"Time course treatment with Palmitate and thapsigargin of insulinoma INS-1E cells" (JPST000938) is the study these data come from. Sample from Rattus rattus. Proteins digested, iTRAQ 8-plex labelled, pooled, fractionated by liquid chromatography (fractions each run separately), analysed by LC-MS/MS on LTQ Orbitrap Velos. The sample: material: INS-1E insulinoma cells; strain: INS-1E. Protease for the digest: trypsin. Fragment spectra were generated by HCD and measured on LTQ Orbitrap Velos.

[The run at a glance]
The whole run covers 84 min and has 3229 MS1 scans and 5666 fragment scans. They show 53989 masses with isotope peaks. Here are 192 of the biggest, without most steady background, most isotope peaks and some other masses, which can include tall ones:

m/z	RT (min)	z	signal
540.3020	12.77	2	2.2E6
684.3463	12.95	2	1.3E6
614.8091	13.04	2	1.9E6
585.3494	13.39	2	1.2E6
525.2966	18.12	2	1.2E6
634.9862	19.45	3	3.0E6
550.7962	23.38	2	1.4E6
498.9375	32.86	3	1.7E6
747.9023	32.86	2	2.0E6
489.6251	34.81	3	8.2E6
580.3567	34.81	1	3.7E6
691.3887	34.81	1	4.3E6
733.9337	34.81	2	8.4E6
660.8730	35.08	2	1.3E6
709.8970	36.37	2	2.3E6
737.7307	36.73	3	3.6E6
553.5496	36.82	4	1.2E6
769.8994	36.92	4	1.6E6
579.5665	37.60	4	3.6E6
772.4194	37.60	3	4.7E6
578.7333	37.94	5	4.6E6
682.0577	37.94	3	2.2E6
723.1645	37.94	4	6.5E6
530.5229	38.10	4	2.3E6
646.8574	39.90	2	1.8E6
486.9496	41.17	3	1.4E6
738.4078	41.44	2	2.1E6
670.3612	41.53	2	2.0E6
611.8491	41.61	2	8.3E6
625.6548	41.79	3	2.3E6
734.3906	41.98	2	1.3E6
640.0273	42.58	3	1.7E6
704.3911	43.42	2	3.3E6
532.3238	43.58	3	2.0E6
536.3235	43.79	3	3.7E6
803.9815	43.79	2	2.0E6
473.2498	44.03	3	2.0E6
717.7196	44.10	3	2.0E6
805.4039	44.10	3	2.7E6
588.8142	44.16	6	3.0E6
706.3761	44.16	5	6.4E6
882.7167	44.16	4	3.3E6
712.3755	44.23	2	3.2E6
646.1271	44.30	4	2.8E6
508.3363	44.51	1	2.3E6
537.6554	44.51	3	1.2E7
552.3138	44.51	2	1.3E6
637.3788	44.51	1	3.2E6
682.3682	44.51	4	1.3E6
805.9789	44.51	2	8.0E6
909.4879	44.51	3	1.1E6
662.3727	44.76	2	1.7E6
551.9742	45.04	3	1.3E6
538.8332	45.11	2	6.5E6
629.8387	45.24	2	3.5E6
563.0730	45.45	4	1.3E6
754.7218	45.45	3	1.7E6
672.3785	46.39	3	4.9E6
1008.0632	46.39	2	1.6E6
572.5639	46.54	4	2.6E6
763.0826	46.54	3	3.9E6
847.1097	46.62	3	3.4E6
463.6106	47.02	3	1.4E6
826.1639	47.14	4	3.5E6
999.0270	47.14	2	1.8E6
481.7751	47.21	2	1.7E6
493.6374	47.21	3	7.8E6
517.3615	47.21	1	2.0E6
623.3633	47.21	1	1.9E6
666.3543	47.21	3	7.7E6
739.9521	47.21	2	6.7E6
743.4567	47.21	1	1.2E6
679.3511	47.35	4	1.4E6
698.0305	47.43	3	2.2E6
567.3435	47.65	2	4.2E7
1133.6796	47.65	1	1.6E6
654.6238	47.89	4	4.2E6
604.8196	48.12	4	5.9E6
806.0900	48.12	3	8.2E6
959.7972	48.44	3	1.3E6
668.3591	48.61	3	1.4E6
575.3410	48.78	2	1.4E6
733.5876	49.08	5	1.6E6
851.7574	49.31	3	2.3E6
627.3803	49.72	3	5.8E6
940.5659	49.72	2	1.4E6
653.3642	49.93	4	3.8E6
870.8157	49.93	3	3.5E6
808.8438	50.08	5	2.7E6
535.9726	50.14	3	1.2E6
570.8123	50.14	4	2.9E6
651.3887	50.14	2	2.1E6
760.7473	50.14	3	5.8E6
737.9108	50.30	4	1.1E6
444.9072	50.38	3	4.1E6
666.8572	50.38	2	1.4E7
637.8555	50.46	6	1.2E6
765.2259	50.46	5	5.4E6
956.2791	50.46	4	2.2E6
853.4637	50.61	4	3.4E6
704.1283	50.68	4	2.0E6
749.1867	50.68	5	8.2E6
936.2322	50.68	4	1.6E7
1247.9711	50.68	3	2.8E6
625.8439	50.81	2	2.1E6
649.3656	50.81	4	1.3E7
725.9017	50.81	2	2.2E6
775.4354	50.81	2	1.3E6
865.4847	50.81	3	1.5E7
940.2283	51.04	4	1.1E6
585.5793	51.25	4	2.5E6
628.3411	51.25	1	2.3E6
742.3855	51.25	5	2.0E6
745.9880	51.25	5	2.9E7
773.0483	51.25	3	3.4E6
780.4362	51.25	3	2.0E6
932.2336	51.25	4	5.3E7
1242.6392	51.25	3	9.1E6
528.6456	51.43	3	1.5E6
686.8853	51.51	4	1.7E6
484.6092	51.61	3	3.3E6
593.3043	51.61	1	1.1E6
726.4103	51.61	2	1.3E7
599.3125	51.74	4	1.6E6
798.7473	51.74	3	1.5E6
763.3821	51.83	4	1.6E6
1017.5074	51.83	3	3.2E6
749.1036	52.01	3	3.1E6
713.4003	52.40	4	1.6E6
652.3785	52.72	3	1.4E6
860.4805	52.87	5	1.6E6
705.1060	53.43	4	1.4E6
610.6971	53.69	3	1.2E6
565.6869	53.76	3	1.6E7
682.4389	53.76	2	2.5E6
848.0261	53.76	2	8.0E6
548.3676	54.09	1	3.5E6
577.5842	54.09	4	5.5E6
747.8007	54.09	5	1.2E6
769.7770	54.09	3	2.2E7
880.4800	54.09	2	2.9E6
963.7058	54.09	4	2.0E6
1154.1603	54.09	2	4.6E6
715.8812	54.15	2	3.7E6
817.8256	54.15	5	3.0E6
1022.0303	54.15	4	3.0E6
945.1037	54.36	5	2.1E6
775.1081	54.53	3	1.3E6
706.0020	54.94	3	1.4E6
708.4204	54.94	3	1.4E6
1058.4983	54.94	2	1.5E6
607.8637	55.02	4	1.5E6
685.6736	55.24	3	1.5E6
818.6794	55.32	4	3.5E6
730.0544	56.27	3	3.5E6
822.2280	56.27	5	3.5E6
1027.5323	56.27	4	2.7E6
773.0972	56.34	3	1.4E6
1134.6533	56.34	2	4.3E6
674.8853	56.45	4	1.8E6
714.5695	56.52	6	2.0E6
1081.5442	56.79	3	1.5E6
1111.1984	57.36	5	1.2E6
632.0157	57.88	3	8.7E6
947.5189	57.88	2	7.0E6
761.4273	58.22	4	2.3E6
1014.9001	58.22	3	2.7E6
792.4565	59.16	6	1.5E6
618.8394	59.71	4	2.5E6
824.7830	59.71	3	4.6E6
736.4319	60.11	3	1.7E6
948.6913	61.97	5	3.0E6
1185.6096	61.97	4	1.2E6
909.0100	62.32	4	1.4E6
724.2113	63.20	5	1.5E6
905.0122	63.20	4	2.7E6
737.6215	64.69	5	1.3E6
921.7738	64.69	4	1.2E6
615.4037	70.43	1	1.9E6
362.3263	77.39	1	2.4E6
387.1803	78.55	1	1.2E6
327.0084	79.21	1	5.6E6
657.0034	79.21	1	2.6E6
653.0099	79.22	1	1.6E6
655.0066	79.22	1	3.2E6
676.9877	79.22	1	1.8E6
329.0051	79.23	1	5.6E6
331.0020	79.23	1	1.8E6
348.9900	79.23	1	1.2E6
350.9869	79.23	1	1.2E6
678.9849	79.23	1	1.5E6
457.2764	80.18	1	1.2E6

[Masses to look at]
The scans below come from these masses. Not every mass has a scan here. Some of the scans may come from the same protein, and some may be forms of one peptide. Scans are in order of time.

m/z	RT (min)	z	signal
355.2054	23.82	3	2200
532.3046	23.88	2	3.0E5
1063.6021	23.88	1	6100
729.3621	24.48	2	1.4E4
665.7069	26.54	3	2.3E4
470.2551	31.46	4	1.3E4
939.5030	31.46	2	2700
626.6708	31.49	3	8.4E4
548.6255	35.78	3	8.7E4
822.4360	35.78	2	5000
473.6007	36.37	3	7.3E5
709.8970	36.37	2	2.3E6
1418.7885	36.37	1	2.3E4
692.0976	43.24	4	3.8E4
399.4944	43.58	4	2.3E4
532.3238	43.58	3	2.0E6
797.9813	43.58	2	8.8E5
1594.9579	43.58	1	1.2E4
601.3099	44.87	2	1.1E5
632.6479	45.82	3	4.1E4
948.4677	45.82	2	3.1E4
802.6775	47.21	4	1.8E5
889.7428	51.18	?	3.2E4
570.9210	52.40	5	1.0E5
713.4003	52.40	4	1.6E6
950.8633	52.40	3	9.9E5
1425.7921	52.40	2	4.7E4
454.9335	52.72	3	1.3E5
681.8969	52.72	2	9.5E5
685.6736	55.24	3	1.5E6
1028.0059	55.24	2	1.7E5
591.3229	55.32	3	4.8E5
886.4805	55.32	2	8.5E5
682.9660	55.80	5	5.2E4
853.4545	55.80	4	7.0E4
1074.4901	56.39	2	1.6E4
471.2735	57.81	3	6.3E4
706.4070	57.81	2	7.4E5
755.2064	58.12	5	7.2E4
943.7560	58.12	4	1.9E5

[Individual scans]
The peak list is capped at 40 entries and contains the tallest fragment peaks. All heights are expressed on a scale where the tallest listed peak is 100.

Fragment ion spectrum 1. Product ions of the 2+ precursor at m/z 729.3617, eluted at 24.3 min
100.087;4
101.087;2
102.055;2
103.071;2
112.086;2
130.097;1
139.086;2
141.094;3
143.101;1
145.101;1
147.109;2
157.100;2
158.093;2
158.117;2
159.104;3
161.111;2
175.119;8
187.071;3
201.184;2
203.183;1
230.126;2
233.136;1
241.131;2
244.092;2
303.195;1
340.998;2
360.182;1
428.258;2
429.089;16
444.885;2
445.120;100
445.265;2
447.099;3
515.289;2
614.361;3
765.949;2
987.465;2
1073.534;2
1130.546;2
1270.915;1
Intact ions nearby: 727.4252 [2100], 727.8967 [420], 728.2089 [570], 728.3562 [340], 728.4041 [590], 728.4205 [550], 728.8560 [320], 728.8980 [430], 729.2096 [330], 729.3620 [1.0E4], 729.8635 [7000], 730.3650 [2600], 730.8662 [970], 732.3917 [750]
Assignment: no confident match

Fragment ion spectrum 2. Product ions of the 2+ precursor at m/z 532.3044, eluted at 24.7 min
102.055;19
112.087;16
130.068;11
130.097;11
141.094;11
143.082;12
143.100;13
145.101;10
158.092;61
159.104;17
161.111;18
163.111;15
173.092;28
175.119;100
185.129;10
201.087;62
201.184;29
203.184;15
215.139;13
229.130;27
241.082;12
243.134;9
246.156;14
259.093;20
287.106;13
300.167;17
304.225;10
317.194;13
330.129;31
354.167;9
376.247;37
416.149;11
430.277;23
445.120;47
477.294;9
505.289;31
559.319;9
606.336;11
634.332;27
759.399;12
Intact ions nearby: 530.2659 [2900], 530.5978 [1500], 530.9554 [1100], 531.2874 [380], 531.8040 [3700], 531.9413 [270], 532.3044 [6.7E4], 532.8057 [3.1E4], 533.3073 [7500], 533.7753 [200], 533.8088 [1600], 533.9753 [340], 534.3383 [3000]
Assignment: (itraq8)-AEELAAR
How sure: 90%
Lower-ranked matches: none
Annotated peaks: 175.119 is y1; 246.156 is y2; 317.194 is y3; 430.277 is y4; 559.319 is y5; 376.247 is b1; 505.289 is b2; 634.332 is b3; 158.092 is y1-NH3; 229.130 is y2-NH3; 300.167 is y3-NH3; 477.294 is a2; 606.336 is a3; 143.082 is internal-AA; 185.129 is internal-LA; 215.139 is internal-EL-CO; 241.082 is internal-EE-H2O; 243.134 is internal-EL; 259.093 is internal-EE; 102.055 is Imm-E; 112.087 is Imm-R-NH3

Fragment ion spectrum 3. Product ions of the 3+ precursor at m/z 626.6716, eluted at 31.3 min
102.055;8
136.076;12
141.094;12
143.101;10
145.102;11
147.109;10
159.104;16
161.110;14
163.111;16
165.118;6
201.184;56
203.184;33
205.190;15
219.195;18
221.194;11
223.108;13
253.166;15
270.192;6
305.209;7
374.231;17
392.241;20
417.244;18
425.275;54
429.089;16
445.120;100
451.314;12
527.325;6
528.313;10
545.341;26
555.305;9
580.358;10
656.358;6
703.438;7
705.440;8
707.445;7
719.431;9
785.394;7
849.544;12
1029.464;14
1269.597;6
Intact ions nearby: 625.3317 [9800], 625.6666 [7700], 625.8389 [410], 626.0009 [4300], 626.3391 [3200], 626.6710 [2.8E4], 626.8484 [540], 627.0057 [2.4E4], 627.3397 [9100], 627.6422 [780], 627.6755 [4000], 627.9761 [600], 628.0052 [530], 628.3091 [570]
Assignment: (itraq8)-SYTEEDLREK(itraq8)
How sure: 99%
Lower-ranked matches: none
Annotated peaks: 451.314 is y1; 580.358 is y2; 849.544 is y4; 425.275 is y4++; 392.241 is b1; 555.305 is b2; 656.358 is b3; 785.394 is b4; 1029.464 is b6; 719.431 is y3-NH3; 102.055 is Imm-E; 136.076 is Imm-Y; 305.209 is cleaved tag

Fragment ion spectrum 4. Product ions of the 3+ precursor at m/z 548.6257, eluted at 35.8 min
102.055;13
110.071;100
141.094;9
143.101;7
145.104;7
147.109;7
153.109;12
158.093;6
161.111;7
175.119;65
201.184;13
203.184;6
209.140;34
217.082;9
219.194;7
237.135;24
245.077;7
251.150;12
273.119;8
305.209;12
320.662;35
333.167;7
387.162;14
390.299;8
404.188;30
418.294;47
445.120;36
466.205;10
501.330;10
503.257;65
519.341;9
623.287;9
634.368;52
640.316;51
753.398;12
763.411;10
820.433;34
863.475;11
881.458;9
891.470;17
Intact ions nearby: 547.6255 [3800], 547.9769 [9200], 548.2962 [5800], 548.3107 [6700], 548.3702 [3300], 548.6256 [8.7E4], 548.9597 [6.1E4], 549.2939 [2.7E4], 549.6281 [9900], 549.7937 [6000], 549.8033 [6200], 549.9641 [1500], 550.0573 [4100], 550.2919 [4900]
Assignment: (itraq8)-LTDEGAIHVNDR
How sure: 99%
Lower-ranked matches: none
Annotated peaks: 175.119 is y1; 404.188 is y3; 503.257 is y4; 640.316 is y5; 320.662 is y5++; 753.398 is y6; 881.458 is y8; 418.294 is b1; 519.341 is b2; 634.368 is b3; 763.411 is b4; 820.433 is b5; 891.470 is b6; 158.093 is y1-NH3; 273.119 is y2-NH3; 387.162 is y3-NH3; 623.287 is y5-NH3; 501.330 is b2-H2O; 390.299 is a1; 863.475 is a6; 209.140 is internal-HV-CO; 217.082 is internal-TD; 237.135 is internal-HV; 245.077 is internal-DE; 251.150 is internal-IH; 466.205 is internal-HVND; 102.055 is Imm-E; 110.071 is Imm-H; 305.209 is cleaved tag

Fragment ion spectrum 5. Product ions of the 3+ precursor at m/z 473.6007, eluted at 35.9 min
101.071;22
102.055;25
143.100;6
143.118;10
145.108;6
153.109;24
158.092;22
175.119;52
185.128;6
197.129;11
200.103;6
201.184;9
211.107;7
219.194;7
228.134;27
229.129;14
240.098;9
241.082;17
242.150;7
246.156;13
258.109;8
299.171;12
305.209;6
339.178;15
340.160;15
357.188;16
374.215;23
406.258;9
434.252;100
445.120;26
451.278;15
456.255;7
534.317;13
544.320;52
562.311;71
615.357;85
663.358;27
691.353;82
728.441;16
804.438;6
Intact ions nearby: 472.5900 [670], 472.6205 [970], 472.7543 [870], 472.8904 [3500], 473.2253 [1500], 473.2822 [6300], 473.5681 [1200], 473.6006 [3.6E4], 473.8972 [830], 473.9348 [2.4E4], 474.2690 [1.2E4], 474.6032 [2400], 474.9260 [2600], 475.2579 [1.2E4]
Assignment: (itraq8)-EQEIAAVQAR
How sure: 99%
Lower-ranked matches: none
Annotated peaks: 175.119 is y1; 246.156 is y2; 374.215 is y3; 544.320 is y5; 615.357 is y6; 728.441 is y7; 434.252 is b1; 562.311 is b2; 691.353 is b3; 804.438 is b4; 158.092 is y1-NH3; 229.129 is y2-NH3; 357.188 is y3-NH3; 456.255 is y4-NH3; 406.258 is a1; 534.317 is a2; 663.358 is a3; 185.128 is internal-IA; 200.103 is internal-QA; 228.134 is internal-VQ; 240.098 is internal-QE-H2O; 242.150 is internal-AAV; 258.109 is internal-QE; 299.171 is internal-AVQ; 101.071 is Imm-Q; 102.055 is Imm-E; 305.209 is cleaved tag

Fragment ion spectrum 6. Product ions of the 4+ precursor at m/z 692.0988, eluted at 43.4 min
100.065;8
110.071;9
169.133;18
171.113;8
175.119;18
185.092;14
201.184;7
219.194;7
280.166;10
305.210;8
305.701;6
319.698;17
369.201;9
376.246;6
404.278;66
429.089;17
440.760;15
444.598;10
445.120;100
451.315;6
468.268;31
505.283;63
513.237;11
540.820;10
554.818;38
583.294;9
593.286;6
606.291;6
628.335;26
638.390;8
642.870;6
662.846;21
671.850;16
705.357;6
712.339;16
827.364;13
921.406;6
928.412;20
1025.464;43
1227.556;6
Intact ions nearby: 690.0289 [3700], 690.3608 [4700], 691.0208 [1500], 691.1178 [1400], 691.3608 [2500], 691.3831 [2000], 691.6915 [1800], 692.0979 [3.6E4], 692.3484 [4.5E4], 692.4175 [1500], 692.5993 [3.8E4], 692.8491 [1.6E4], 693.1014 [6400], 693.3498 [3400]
Assignment: (itraq8)-VPHLEEVM(ox)SPVTTPTDEDVGHR
How sure: 99%
Lower-ranked matches: none
Annotated peaks: 175.119 is y1; 369.201 is y3; 468.268 is y4; 583.294 is y5; 712.339 is y6; 827.364 is y7; 928.412 is y8; 1025.464 is y9; 513.237 is y9++; 1227.556 is y11; 404.278 is b1; 638.390 is b3; 319.698 is b3++; 376.246 is b4++; 440.760 is b5++; 505.283 is b6++; 554.818 is b7++; 628.335 is b8++; 671.850 is b9++; 662.846 is b9-H2O++; 185.092 is internal-SP; 606.291 is internal-PHLEE; 705.357 is internal-PHLEEV; 110.071 is Imm-H; 305.210 is cleaved tag

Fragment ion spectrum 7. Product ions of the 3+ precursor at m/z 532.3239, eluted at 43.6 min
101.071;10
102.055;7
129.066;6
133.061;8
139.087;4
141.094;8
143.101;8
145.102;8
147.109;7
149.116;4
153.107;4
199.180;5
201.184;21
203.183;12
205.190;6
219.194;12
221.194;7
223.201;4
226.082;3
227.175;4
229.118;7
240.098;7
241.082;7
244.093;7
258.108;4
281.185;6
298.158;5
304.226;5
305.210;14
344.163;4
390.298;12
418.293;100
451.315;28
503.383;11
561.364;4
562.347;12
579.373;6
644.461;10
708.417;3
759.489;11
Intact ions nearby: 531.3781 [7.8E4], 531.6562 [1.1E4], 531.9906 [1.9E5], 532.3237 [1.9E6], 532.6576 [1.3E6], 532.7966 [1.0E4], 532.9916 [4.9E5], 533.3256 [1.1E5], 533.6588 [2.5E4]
Assignment: (itraq8)-LLLDQEQK(itraq8)
How sure: 99%
Lower-ranked matches: none
Annotated peaks: 451.315 is y1; 579.373 is y2; 708.417 is y3; 418.293 is b1; 644.461 is b3; 759.489 is b4; 561.364 is y2-H2O; 562.347 is y2-NH3; 390.298 is a1; 503.383 is a2; 199.180 is internal-LL-CO; 227.175 is internal-LL; 229.118 is internal-LD; 240.098 is internal-QE-H2O; 244.093 is internal-DQ; 258.108 is internal-QE; 101.071 is Imm-Q; 102.055 is Imm-E; 305.210 is cleaved tag

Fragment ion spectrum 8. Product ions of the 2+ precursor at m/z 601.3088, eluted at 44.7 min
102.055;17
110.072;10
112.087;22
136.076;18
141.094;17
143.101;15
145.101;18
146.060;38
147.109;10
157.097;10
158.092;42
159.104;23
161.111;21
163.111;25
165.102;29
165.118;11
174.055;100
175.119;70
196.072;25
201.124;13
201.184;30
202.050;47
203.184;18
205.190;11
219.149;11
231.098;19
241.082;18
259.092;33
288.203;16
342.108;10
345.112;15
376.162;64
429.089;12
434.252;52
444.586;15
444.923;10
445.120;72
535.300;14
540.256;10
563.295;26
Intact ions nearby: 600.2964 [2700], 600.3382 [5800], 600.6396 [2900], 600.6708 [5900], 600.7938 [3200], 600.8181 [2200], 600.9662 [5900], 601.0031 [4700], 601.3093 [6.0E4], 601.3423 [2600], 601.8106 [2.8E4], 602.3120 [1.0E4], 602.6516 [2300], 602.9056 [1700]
Assignment: no confident match

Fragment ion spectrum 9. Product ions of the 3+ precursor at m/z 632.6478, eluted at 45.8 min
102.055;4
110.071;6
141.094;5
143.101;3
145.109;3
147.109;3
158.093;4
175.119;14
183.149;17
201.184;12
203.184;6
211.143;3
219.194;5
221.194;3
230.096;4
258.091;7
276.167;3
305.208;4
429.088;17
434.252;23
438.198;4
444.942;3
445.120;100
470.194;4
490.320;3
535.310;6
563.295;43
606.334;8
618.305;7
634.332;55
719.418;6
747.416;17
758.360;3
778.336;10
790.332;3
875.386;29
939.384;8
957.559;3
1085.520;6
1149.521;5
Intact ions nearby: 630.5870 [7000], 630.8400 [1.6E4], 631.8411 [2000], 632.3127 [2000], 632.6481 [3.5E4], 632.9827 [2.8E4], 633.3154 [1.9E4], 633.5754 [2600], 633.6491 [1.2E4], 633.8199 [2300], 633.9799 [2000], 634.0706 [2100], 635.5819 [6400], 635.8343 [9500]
Assignment: (itraq8)-EEAIPLPC(cam)M(ox)C(cam)VTR
How sure: 99%
Lower-ranked matches: none
Annotated peaks: 175.119 is y1; 276.167 is y2; 939.384 is y7; 470.194 is y7++; 1149.521 is y9; 434.252 is b1; 563.295 is b2; 634.332 is b3; 747.416 is b4; 957.559 is b6; 158.093 is y1-NH3; 618.305 is y5-CH4SO; 778.336 is y6-CH4SO; 875.386 is y7-CH4SO; 438.198 is y7-CH4SO++; 1085.520 is y9-CH4SO; 535.310 is a2; 606.334 is a3; 719.418 is a4; 183.149 is internal-IP-CO; 211.143 is internal-IP; 230.096 is internal-PC(cam)-CO; 258.091 is internal-PC(cam); 102.055 is Imm-E; 305.208 is cleaved tag

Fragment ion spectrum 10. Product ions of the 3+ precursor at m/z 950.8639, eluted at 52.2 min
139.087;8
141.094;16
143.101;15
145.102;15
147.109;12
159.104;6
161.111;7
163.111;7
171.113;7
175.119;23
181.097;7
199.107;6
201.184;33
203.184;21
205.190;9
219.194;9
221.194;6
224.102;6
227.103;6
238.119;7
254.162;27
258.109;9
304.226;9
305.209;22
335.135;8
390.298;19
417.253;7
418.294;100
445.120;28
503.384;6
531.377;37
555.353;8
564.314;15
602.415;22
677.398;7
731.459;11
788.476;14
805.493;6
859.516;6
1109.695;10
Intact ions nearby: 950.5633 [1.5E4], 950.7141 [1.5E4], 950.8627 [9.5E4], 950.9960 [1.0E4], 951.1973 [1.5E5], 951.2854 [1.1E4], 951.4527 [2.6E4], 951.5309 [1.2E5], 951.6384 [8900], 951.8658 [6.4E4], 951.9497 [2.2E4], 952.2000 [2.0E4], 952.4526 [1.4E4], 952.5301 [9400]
Assignment: (itraq8)-IIAEGANGPTTPEADK(itraq8)IFLER
How sure: 99%
Lower-ranked matches: none
Annotated peaks: 175.119 is y1; 564.314 is y4; 677.398 is y5; 1109.695 is y6; 555.353 is y6++; 418.294 is b1; 531.377 is b2; 602.415 is b3; 731.459 is b4; 788.476 is b5; 859.516 is b6; 390.298 is a1; 503.384 is a2; 171.113 is internal-PT-CO; 181.097 is internal-PT-H2O; 199.107 is internal-PT; 227.103 is internal-PE; 258.109 is internal-AEG; 305.209 is cleaved tag

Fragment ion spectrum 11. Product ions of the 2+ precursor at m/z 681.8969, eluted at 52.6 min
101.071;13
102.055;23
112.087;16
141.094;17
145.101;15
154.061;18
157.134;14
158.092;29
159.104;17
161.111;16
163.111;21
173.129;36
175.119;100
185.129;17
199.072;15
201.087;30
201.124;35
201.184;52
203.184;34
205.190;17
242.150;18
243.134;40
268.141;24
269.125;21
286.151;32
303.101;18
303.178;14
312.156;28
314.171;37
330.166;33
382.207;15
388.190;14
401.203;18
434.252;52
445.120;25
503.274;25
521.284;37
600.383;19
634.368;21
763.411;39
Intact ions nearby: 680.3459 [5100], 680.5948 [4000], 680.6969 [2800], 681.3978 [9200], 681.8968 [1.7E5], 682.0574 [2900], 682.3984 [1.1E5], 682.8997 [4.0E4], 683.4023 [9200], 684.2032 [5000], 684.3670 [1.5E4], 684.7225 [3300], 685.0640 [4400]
Assignment: (itraq8)-ESLEALLQR
How sure: 99%
Lower-ranked matches: none
Annotated peaks: 175.119 is y1; 303.178 is y2; 600.383 is y5; 434.252 is b1; 521.284 is b2; 634.368 is b3; 763.411 is b4; 158.092 is y1-NH3; 286.151 is y2-NH3; 503.274 is b2-H2O; 312.156 is internal-SLE-H2O; 314.171 is internal-LEA; 330.166 is internal-SLE; 401.203 is internal-SLEA; 101.071 is Imm-Q; 102.055 is Imm-E; 112.087 is Imm-R-NH3

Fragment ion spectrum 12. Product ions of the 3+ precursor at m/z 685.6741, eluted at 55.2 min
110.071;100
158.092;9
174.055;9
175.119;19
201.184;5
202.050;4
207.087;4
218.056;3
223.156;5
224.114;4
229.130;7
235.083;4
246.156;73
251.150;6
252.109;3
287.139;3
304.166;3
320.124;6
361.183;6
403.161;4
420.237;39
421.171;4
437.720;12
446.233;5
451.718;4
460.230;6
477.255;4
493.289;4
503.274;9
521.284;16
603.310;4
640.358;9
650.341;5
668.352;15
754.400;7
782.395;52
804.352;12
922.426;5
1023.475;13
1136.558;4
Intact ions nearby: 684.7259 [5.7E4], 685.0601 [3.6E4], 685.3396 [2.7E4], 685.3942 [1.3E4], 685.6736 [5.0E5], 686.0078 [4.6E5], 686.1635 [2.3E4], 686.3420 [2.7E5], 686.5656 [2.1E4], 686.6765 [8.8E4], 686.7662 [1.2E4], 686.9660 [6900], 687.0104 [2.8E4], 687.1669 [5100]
Assignment: (itraq8)-DTFNHLTTW(diox)LEDAR
How sure: 90%
Lower-ranked matches: none
Annotated peaks: 175.119 is y1; 246.156 is y2; 361.183 is y3; 603.310 is y5; 922.426 is y7; 1023.475 is y8; 1136.558 is y9; 420.237 is b1; 521.284 is b2; 668.352 is b3; 782.395 is b4; 460.230 is b5++; 158.092 is y1-NH3; 229.130 is y2-NH3; 804.352 is y6-NH3; 503.274 is b2-H2O; 650.341 is b3-H2O; 451.718 is b5-NH3++; 493.289 is a2; 640.358 is a3; 754.400 is a4; 223.156 is internal-HL-CO; 224.114 is internal-NH-CO; 251.150 is internal-HL; 252.109 is internal-NH; 320.124 is internal-TW(diox); 403.161 is internal-TTW(diox)-H2O; 421.171 is internal-TTW(diox); 110.071 is Imm-H

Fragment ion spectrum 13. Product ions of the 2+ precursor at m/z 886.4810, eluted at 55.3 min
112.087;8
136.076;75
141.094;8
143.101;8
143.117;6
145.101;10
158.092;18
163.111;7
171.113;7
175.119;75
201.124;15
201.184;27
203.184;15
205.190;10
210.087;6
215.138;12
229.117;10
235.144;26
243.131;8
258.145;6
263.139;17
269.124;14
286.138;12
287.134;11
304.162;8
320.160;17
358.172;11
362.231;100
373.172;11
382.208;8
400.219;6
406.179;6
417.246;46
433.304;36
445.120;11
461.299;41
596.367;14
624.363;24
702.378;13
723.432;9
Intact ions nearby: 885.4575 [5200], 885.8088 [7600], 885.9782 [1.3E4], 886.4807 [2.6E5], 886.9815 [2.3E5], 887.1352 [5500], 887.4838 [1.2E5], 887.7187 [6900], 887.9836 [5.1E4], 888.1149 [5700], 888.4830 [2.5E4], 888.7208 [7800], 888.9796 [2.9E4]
Assignment: (itraq8)-GVYVLM(ox)SGLDLER
How sure: 99%
Lower-ranked matches: none
Annotated peaks: 175.119 is y1; 304.162 is y2; 417.246 is y3; 702.378 is y6; 362.231 is b1; 461.299 is b2; 624.363 is b3; 723.432 is b4; 158.092 is y1-NH3; 287.134 is y2-NH3; 400.219 is y3-NH3; 433.304 is a2; 596.367 is a3; 143.117 is internal-GL-CO; 171.113 is internal-GL; 201.124 is internal-LD-CO; 215.138 is internal-LE-CO; 229.117 is internal-LD; 235.144 is internal-VY-CO; 243.131 is internal-LE; 258.145 is internal-SGL; 263.139 is internal-VY; 286.138 is internal-GLD; 373.172 is internal-SGLD; 112.087 is Imm-R-NH3; 136.076 is Imm-Y

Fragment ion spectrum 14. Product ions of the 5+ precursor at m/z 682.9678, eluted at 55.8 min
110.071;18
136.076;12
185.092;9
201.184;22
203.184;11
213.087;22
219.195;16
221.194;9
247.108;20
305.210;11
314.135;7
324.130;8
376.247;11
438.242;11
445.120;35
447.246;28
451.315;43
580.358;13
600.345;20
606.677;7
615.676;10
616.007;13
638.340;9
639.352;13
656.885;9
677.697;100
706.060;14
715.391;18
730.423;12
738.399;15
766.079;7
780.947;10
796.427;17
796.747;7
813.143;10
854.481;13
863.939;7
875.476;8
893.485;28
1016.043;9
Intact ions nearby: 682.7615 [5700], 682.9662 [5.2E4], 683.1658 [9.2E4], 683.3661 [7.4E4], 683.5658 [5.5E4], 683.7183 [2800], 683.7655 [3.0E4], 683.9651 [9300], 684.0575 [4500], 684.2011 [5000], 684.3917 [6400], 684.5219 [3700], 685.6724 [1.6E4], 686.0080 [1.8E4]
Assignment: (itraq8)-AFDEK(itraq8)LFTFHADIC(cam)TLPDTEK(itraq8)
How sure: 99%
Lower-ranked matches: none
Annotated peaks: 451.315 is y1; 580.358 is y2; 796.427 is y4; 893.485 is y5; 447.246 is y5++; 376.247 is b1; 638.340 is b3; 600.345 is b5++; 656.885 is b6++; 730.423 is b7++; 780.947 is b8++; 854.481 is b9++; 615.676 is b10+++; 639.352 is b11+++; 1016.043 is b12++; 677.697 is b12+++; 715.391 is b13+++; 875.476 is y5-H2O; 438.242 is y5-H2O++; 185.092 is internal-PD-CO; 213.087 is internal-PD; 314.135 is internal-PDT; 324.130 is internal-HAD; 110.071 is Imm-H; 305.210 is cleaved tag; 616.007 is b10+++ isotope

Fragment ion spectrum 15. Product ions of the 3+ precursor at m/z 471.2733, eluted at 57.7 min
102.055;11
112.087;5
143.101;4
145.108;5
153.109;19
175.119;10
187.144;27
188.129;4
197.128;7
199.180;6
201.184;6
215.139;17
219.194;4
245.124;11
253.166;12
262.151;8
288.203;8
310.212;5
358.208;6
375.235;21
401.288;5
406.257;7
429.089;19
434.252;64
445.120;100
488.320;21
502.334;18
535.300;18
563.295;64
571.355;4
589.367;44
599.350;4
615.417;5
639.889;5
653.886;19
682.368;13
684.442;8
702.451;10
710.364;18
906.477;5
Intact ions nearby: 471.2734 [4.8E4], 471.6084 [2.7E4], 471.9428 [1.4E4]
Assignment: (itraq8)-EEFLTLIRS
How sure: 99%
Lower-ranked matches: none
Annotated peaks: 262.151 is y2; 375.235 is y3; 488.320 is y4; 589.367 is y5; 702.451 is y6; 434.252 is b1; 563.295 is b2; 710.364 is b3; 653.886 is b8++; 245.124 is y2-NH3; 358.208 is y3-NH3; 571.355 is y5-H2O; 684.442 is y6-H2O; 406.257 is a1; 535.300 is a2; 682.368 is a3; 187.144 is internal-LT-CO; 197.128 is internal-LT-H2O; 215.139 is internal-LT; 102.055 is Imm-E; 112.087 is Imm-R-NH3

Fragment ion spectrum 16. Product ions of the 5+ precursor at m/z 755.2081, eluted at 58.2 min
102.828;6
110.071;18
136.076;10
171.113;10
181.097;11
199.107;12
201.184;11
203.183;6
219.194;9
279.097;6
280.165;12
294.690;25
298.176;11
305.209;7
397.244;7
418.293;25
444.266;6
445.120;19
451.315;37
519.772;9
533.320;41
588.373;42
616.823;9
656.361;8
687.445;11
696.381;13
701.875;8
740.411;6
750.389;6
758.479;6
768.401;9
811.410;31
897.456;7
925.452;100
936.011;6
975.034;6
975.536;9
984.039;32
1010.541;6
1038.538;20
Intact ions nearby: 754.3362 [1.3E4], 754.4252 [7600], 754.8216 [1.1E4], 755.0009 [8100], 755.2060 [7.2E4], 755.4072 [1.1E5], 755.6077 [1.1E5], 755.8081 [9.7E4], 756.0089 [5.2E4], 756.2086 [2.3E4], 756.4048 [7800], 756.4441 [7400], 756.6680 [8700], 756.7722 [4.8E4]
Assignment: (itraq8)-LDYDNIPTVVFSHPPIGTVGLTEDEAVHK(itraq8)
How sure: 99%
Lower-ranked matches: none
Annotated peaks: 451.315 is y1; 588.373 is y2; 294.690 is y2++; 687.445 is y3; 758.479 is y4; 444.266 is y5++; 616.823 is y8++; 701.875 is y10++; 984.039 is y16++; 656.361 is y16+++; 418.293 is b1; 533.320 is b2; 696.381 is b3; 811.410 is b4; 925.452 is b5; 1038.538 is b6; 975.034 is y16-H2O++; 975.536 is y16-NH3++; 897.456 is a5; 1010.541 is a6; 171.113 is internal-IG; 181.097 is internal-PT-H2O; 199.107 is internal-PT; 279.097 is internal-DY; 280.165 is internal-PTV-H2O; 298.176 is internal-PTV; 397.244 is internal-PTVV; 110.071 is Imm-H; 136.076 is Imm-Y; 305.209 is cleaved tag

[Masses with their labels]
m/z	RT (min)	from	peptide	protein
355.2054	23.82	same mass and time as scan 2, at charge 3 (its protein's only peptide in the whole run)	(itraq8)-AEELAAR	Ubxn1 (rests on one peptide)
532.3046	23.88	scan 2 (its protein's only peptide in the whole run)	(itraq8)-AEELAAR	Ubxn1 (rests on one peptide)
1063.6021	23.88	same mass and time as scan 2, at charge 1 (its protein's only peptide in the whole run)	(itraq8)-AEELAAR	Ubxn1 (rests on one peptide)
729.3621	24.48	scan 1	unlabelled	-
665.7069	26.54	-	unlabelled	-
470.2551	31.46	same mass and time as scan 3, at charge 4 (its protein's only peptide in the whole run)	(itraq8)-SYTEEDLREK(itraq8)	Rbm45 (rests on one peptide)
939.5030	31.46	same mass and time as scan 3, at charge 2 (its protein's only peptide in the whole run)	(itraq8)-SYTEEDLREK(itraq8)	Rbm45 (rests on one peptide)
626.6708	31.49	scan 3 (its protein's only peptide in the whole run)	(itraq8)-SYTEEDLREK(itraq8)	Rbm45 (rests on one peptide)
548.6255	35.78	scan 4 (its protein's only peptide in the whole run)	(itraq8)-LTDEGAIHVNDR	Sec24b (rests on one peptide)
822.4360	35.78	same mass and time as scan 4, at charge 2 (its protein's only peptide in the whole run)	(itraq8)-LTDEGAIHVNDR	Sec24b (rests on one peptide)
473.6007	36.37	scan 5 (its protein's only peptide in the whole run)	(itraq8)-EQEIAAVQAR	Rrbp1 (rests on one peptide)
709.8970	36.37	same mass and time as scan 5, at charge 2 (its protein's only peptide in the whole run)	(itraq8)-EQEIAAVQAR	Rrbp1 (rests on one peptide)
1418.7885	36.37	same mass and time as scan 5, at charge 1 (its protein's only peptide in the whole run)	(itraq8)-EQEIAAVQAR	Rrbp1 (rests on one peptide)
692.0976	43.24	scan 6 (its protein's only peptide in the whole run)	(itraq8)-VPHLEEVM(ox)SPVTTPTDEDVGHR	Gramd1b (rests on one peptide)
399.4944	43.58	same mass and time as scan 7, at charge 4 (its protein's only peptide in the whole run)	(itraq8)-LLLDQEQK(itraq8)	Dnajc8 (rests on one peptide)
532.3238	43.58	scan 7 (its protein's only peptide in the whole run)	(itraq8)-LLLDQEQK(itraq8)	Dnajc8 (rests on one peptide)
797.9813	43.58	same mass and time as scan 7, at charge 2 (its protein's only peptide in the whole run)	(itraq8)-LLLDQEQK(itraq8)	Dnajc8 (rests on one peptide)
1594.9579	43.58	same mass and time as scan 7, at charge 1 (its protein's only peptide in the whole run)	(itraq8)-LLLDQEQK(itraq8)	Dnajc8 (rests on one peptide)
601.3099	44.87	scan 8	unlabelled	-
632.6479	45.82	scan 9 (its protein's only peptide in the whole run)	(itraq8)-EEAIPLPC(cam)M(ox)C(cam)VTR	Fbxo30 (rests on one peptide)
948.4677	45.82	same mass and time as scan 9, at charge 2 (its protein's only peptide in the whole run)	(itraq8)-EEAIPLPC(cam)M(ox)C(cam)VTR	Fbxo30 (rests on one peptide)
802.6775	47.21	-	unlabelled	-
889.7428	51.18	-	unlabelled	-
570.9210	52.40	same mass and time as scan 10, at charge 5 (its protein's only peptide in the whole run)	(itraq8)-IIAEGANGPTTPEADK(itraq8)IFLER	Glud1 (rests on one peptide)
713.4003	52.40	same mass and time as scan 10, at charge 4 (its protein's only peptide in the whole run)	(itraq8)-IIAEGANGPTTPEADK(itraq8)IFLER	Glud1 (rests on one peptide)
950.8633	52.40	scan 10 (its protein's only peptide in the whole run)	(itraq8)-IIAEGANGPTTPEADK(itraq8)IFLER	Glud1 (rests on one peptide)
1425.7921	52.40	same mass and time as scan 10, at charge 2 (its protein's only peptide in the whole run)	(itraq8)-IIAEGANGPTTPEADK(itraq8)IFLER	Glud1 (rests on one peptide)
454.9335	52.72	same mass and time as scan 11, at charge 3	(itraq8)-ESLEALLQR	Pre-mRNA-processing factor 6 (A0A8I6AW80)
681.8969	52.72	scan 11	(itraq8)-ESLEALLQR	Pre-mRNA-processing factor 6 (A0A8I6AW80)
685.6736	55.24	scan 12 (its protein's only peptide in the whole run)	(itraq8)-DTFNHLTTW(diox)LEDAR	Rab2a (rests on one peptide)
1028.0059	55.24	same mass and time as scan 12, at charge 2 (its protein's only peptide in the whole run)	(itraq8)-DTFNHLTTW(diox)LEDAR	Rab2a (rests on one peptide)
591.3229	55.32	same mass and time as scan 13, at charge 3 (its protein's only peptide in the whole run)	(itraq8)-GVYVLM(ox)SGLDLER	Ivd (rests on one peptide)
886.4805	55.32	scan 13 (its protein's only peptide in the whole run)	(itraq8)-GVYVLM(ox)SGLDLER	Ivd (rests on one peptide)
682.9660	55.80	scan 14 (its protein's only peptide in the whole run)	(itraq8)-AFDEK(itraq8)LFTFHADIC(cam)TLPDTEK(itraq8)	ALB of Bos taurus, a contaminant (rests on one peptide)
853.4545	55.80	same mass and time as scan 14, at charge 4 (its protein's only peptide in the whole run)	(itraq8)-AFDEK(itraq8)LFTFHADIC(cam)TLPDTEK(itraq8)	ALB of Bos taurus, a contaminant (rests on one peptide)
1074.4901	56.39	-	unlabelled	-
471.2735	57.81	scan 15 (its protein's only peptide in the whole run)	(itraq8)-EEFLTLIRS	Gch1 (rests on one peptide)
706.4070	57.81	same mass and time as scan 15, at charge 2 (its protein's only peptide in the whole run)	(itraq8)-EEFLTLIRS	Gch1 (rests on one peptide)
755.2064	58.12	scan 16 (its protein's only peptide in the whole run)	(itraq8)-LDYDNIPTVVFSHPPIGTVGLTEDEAVHK(itraq8)	Gsr (rests on one peptide)
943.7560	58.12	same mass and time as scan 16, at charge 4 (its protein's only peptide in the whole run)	(itraq8)-LDYDNIPTVVFSHPPIGTVGLTEDEAVHK(itraq8)	Gsr (rests on one peptide)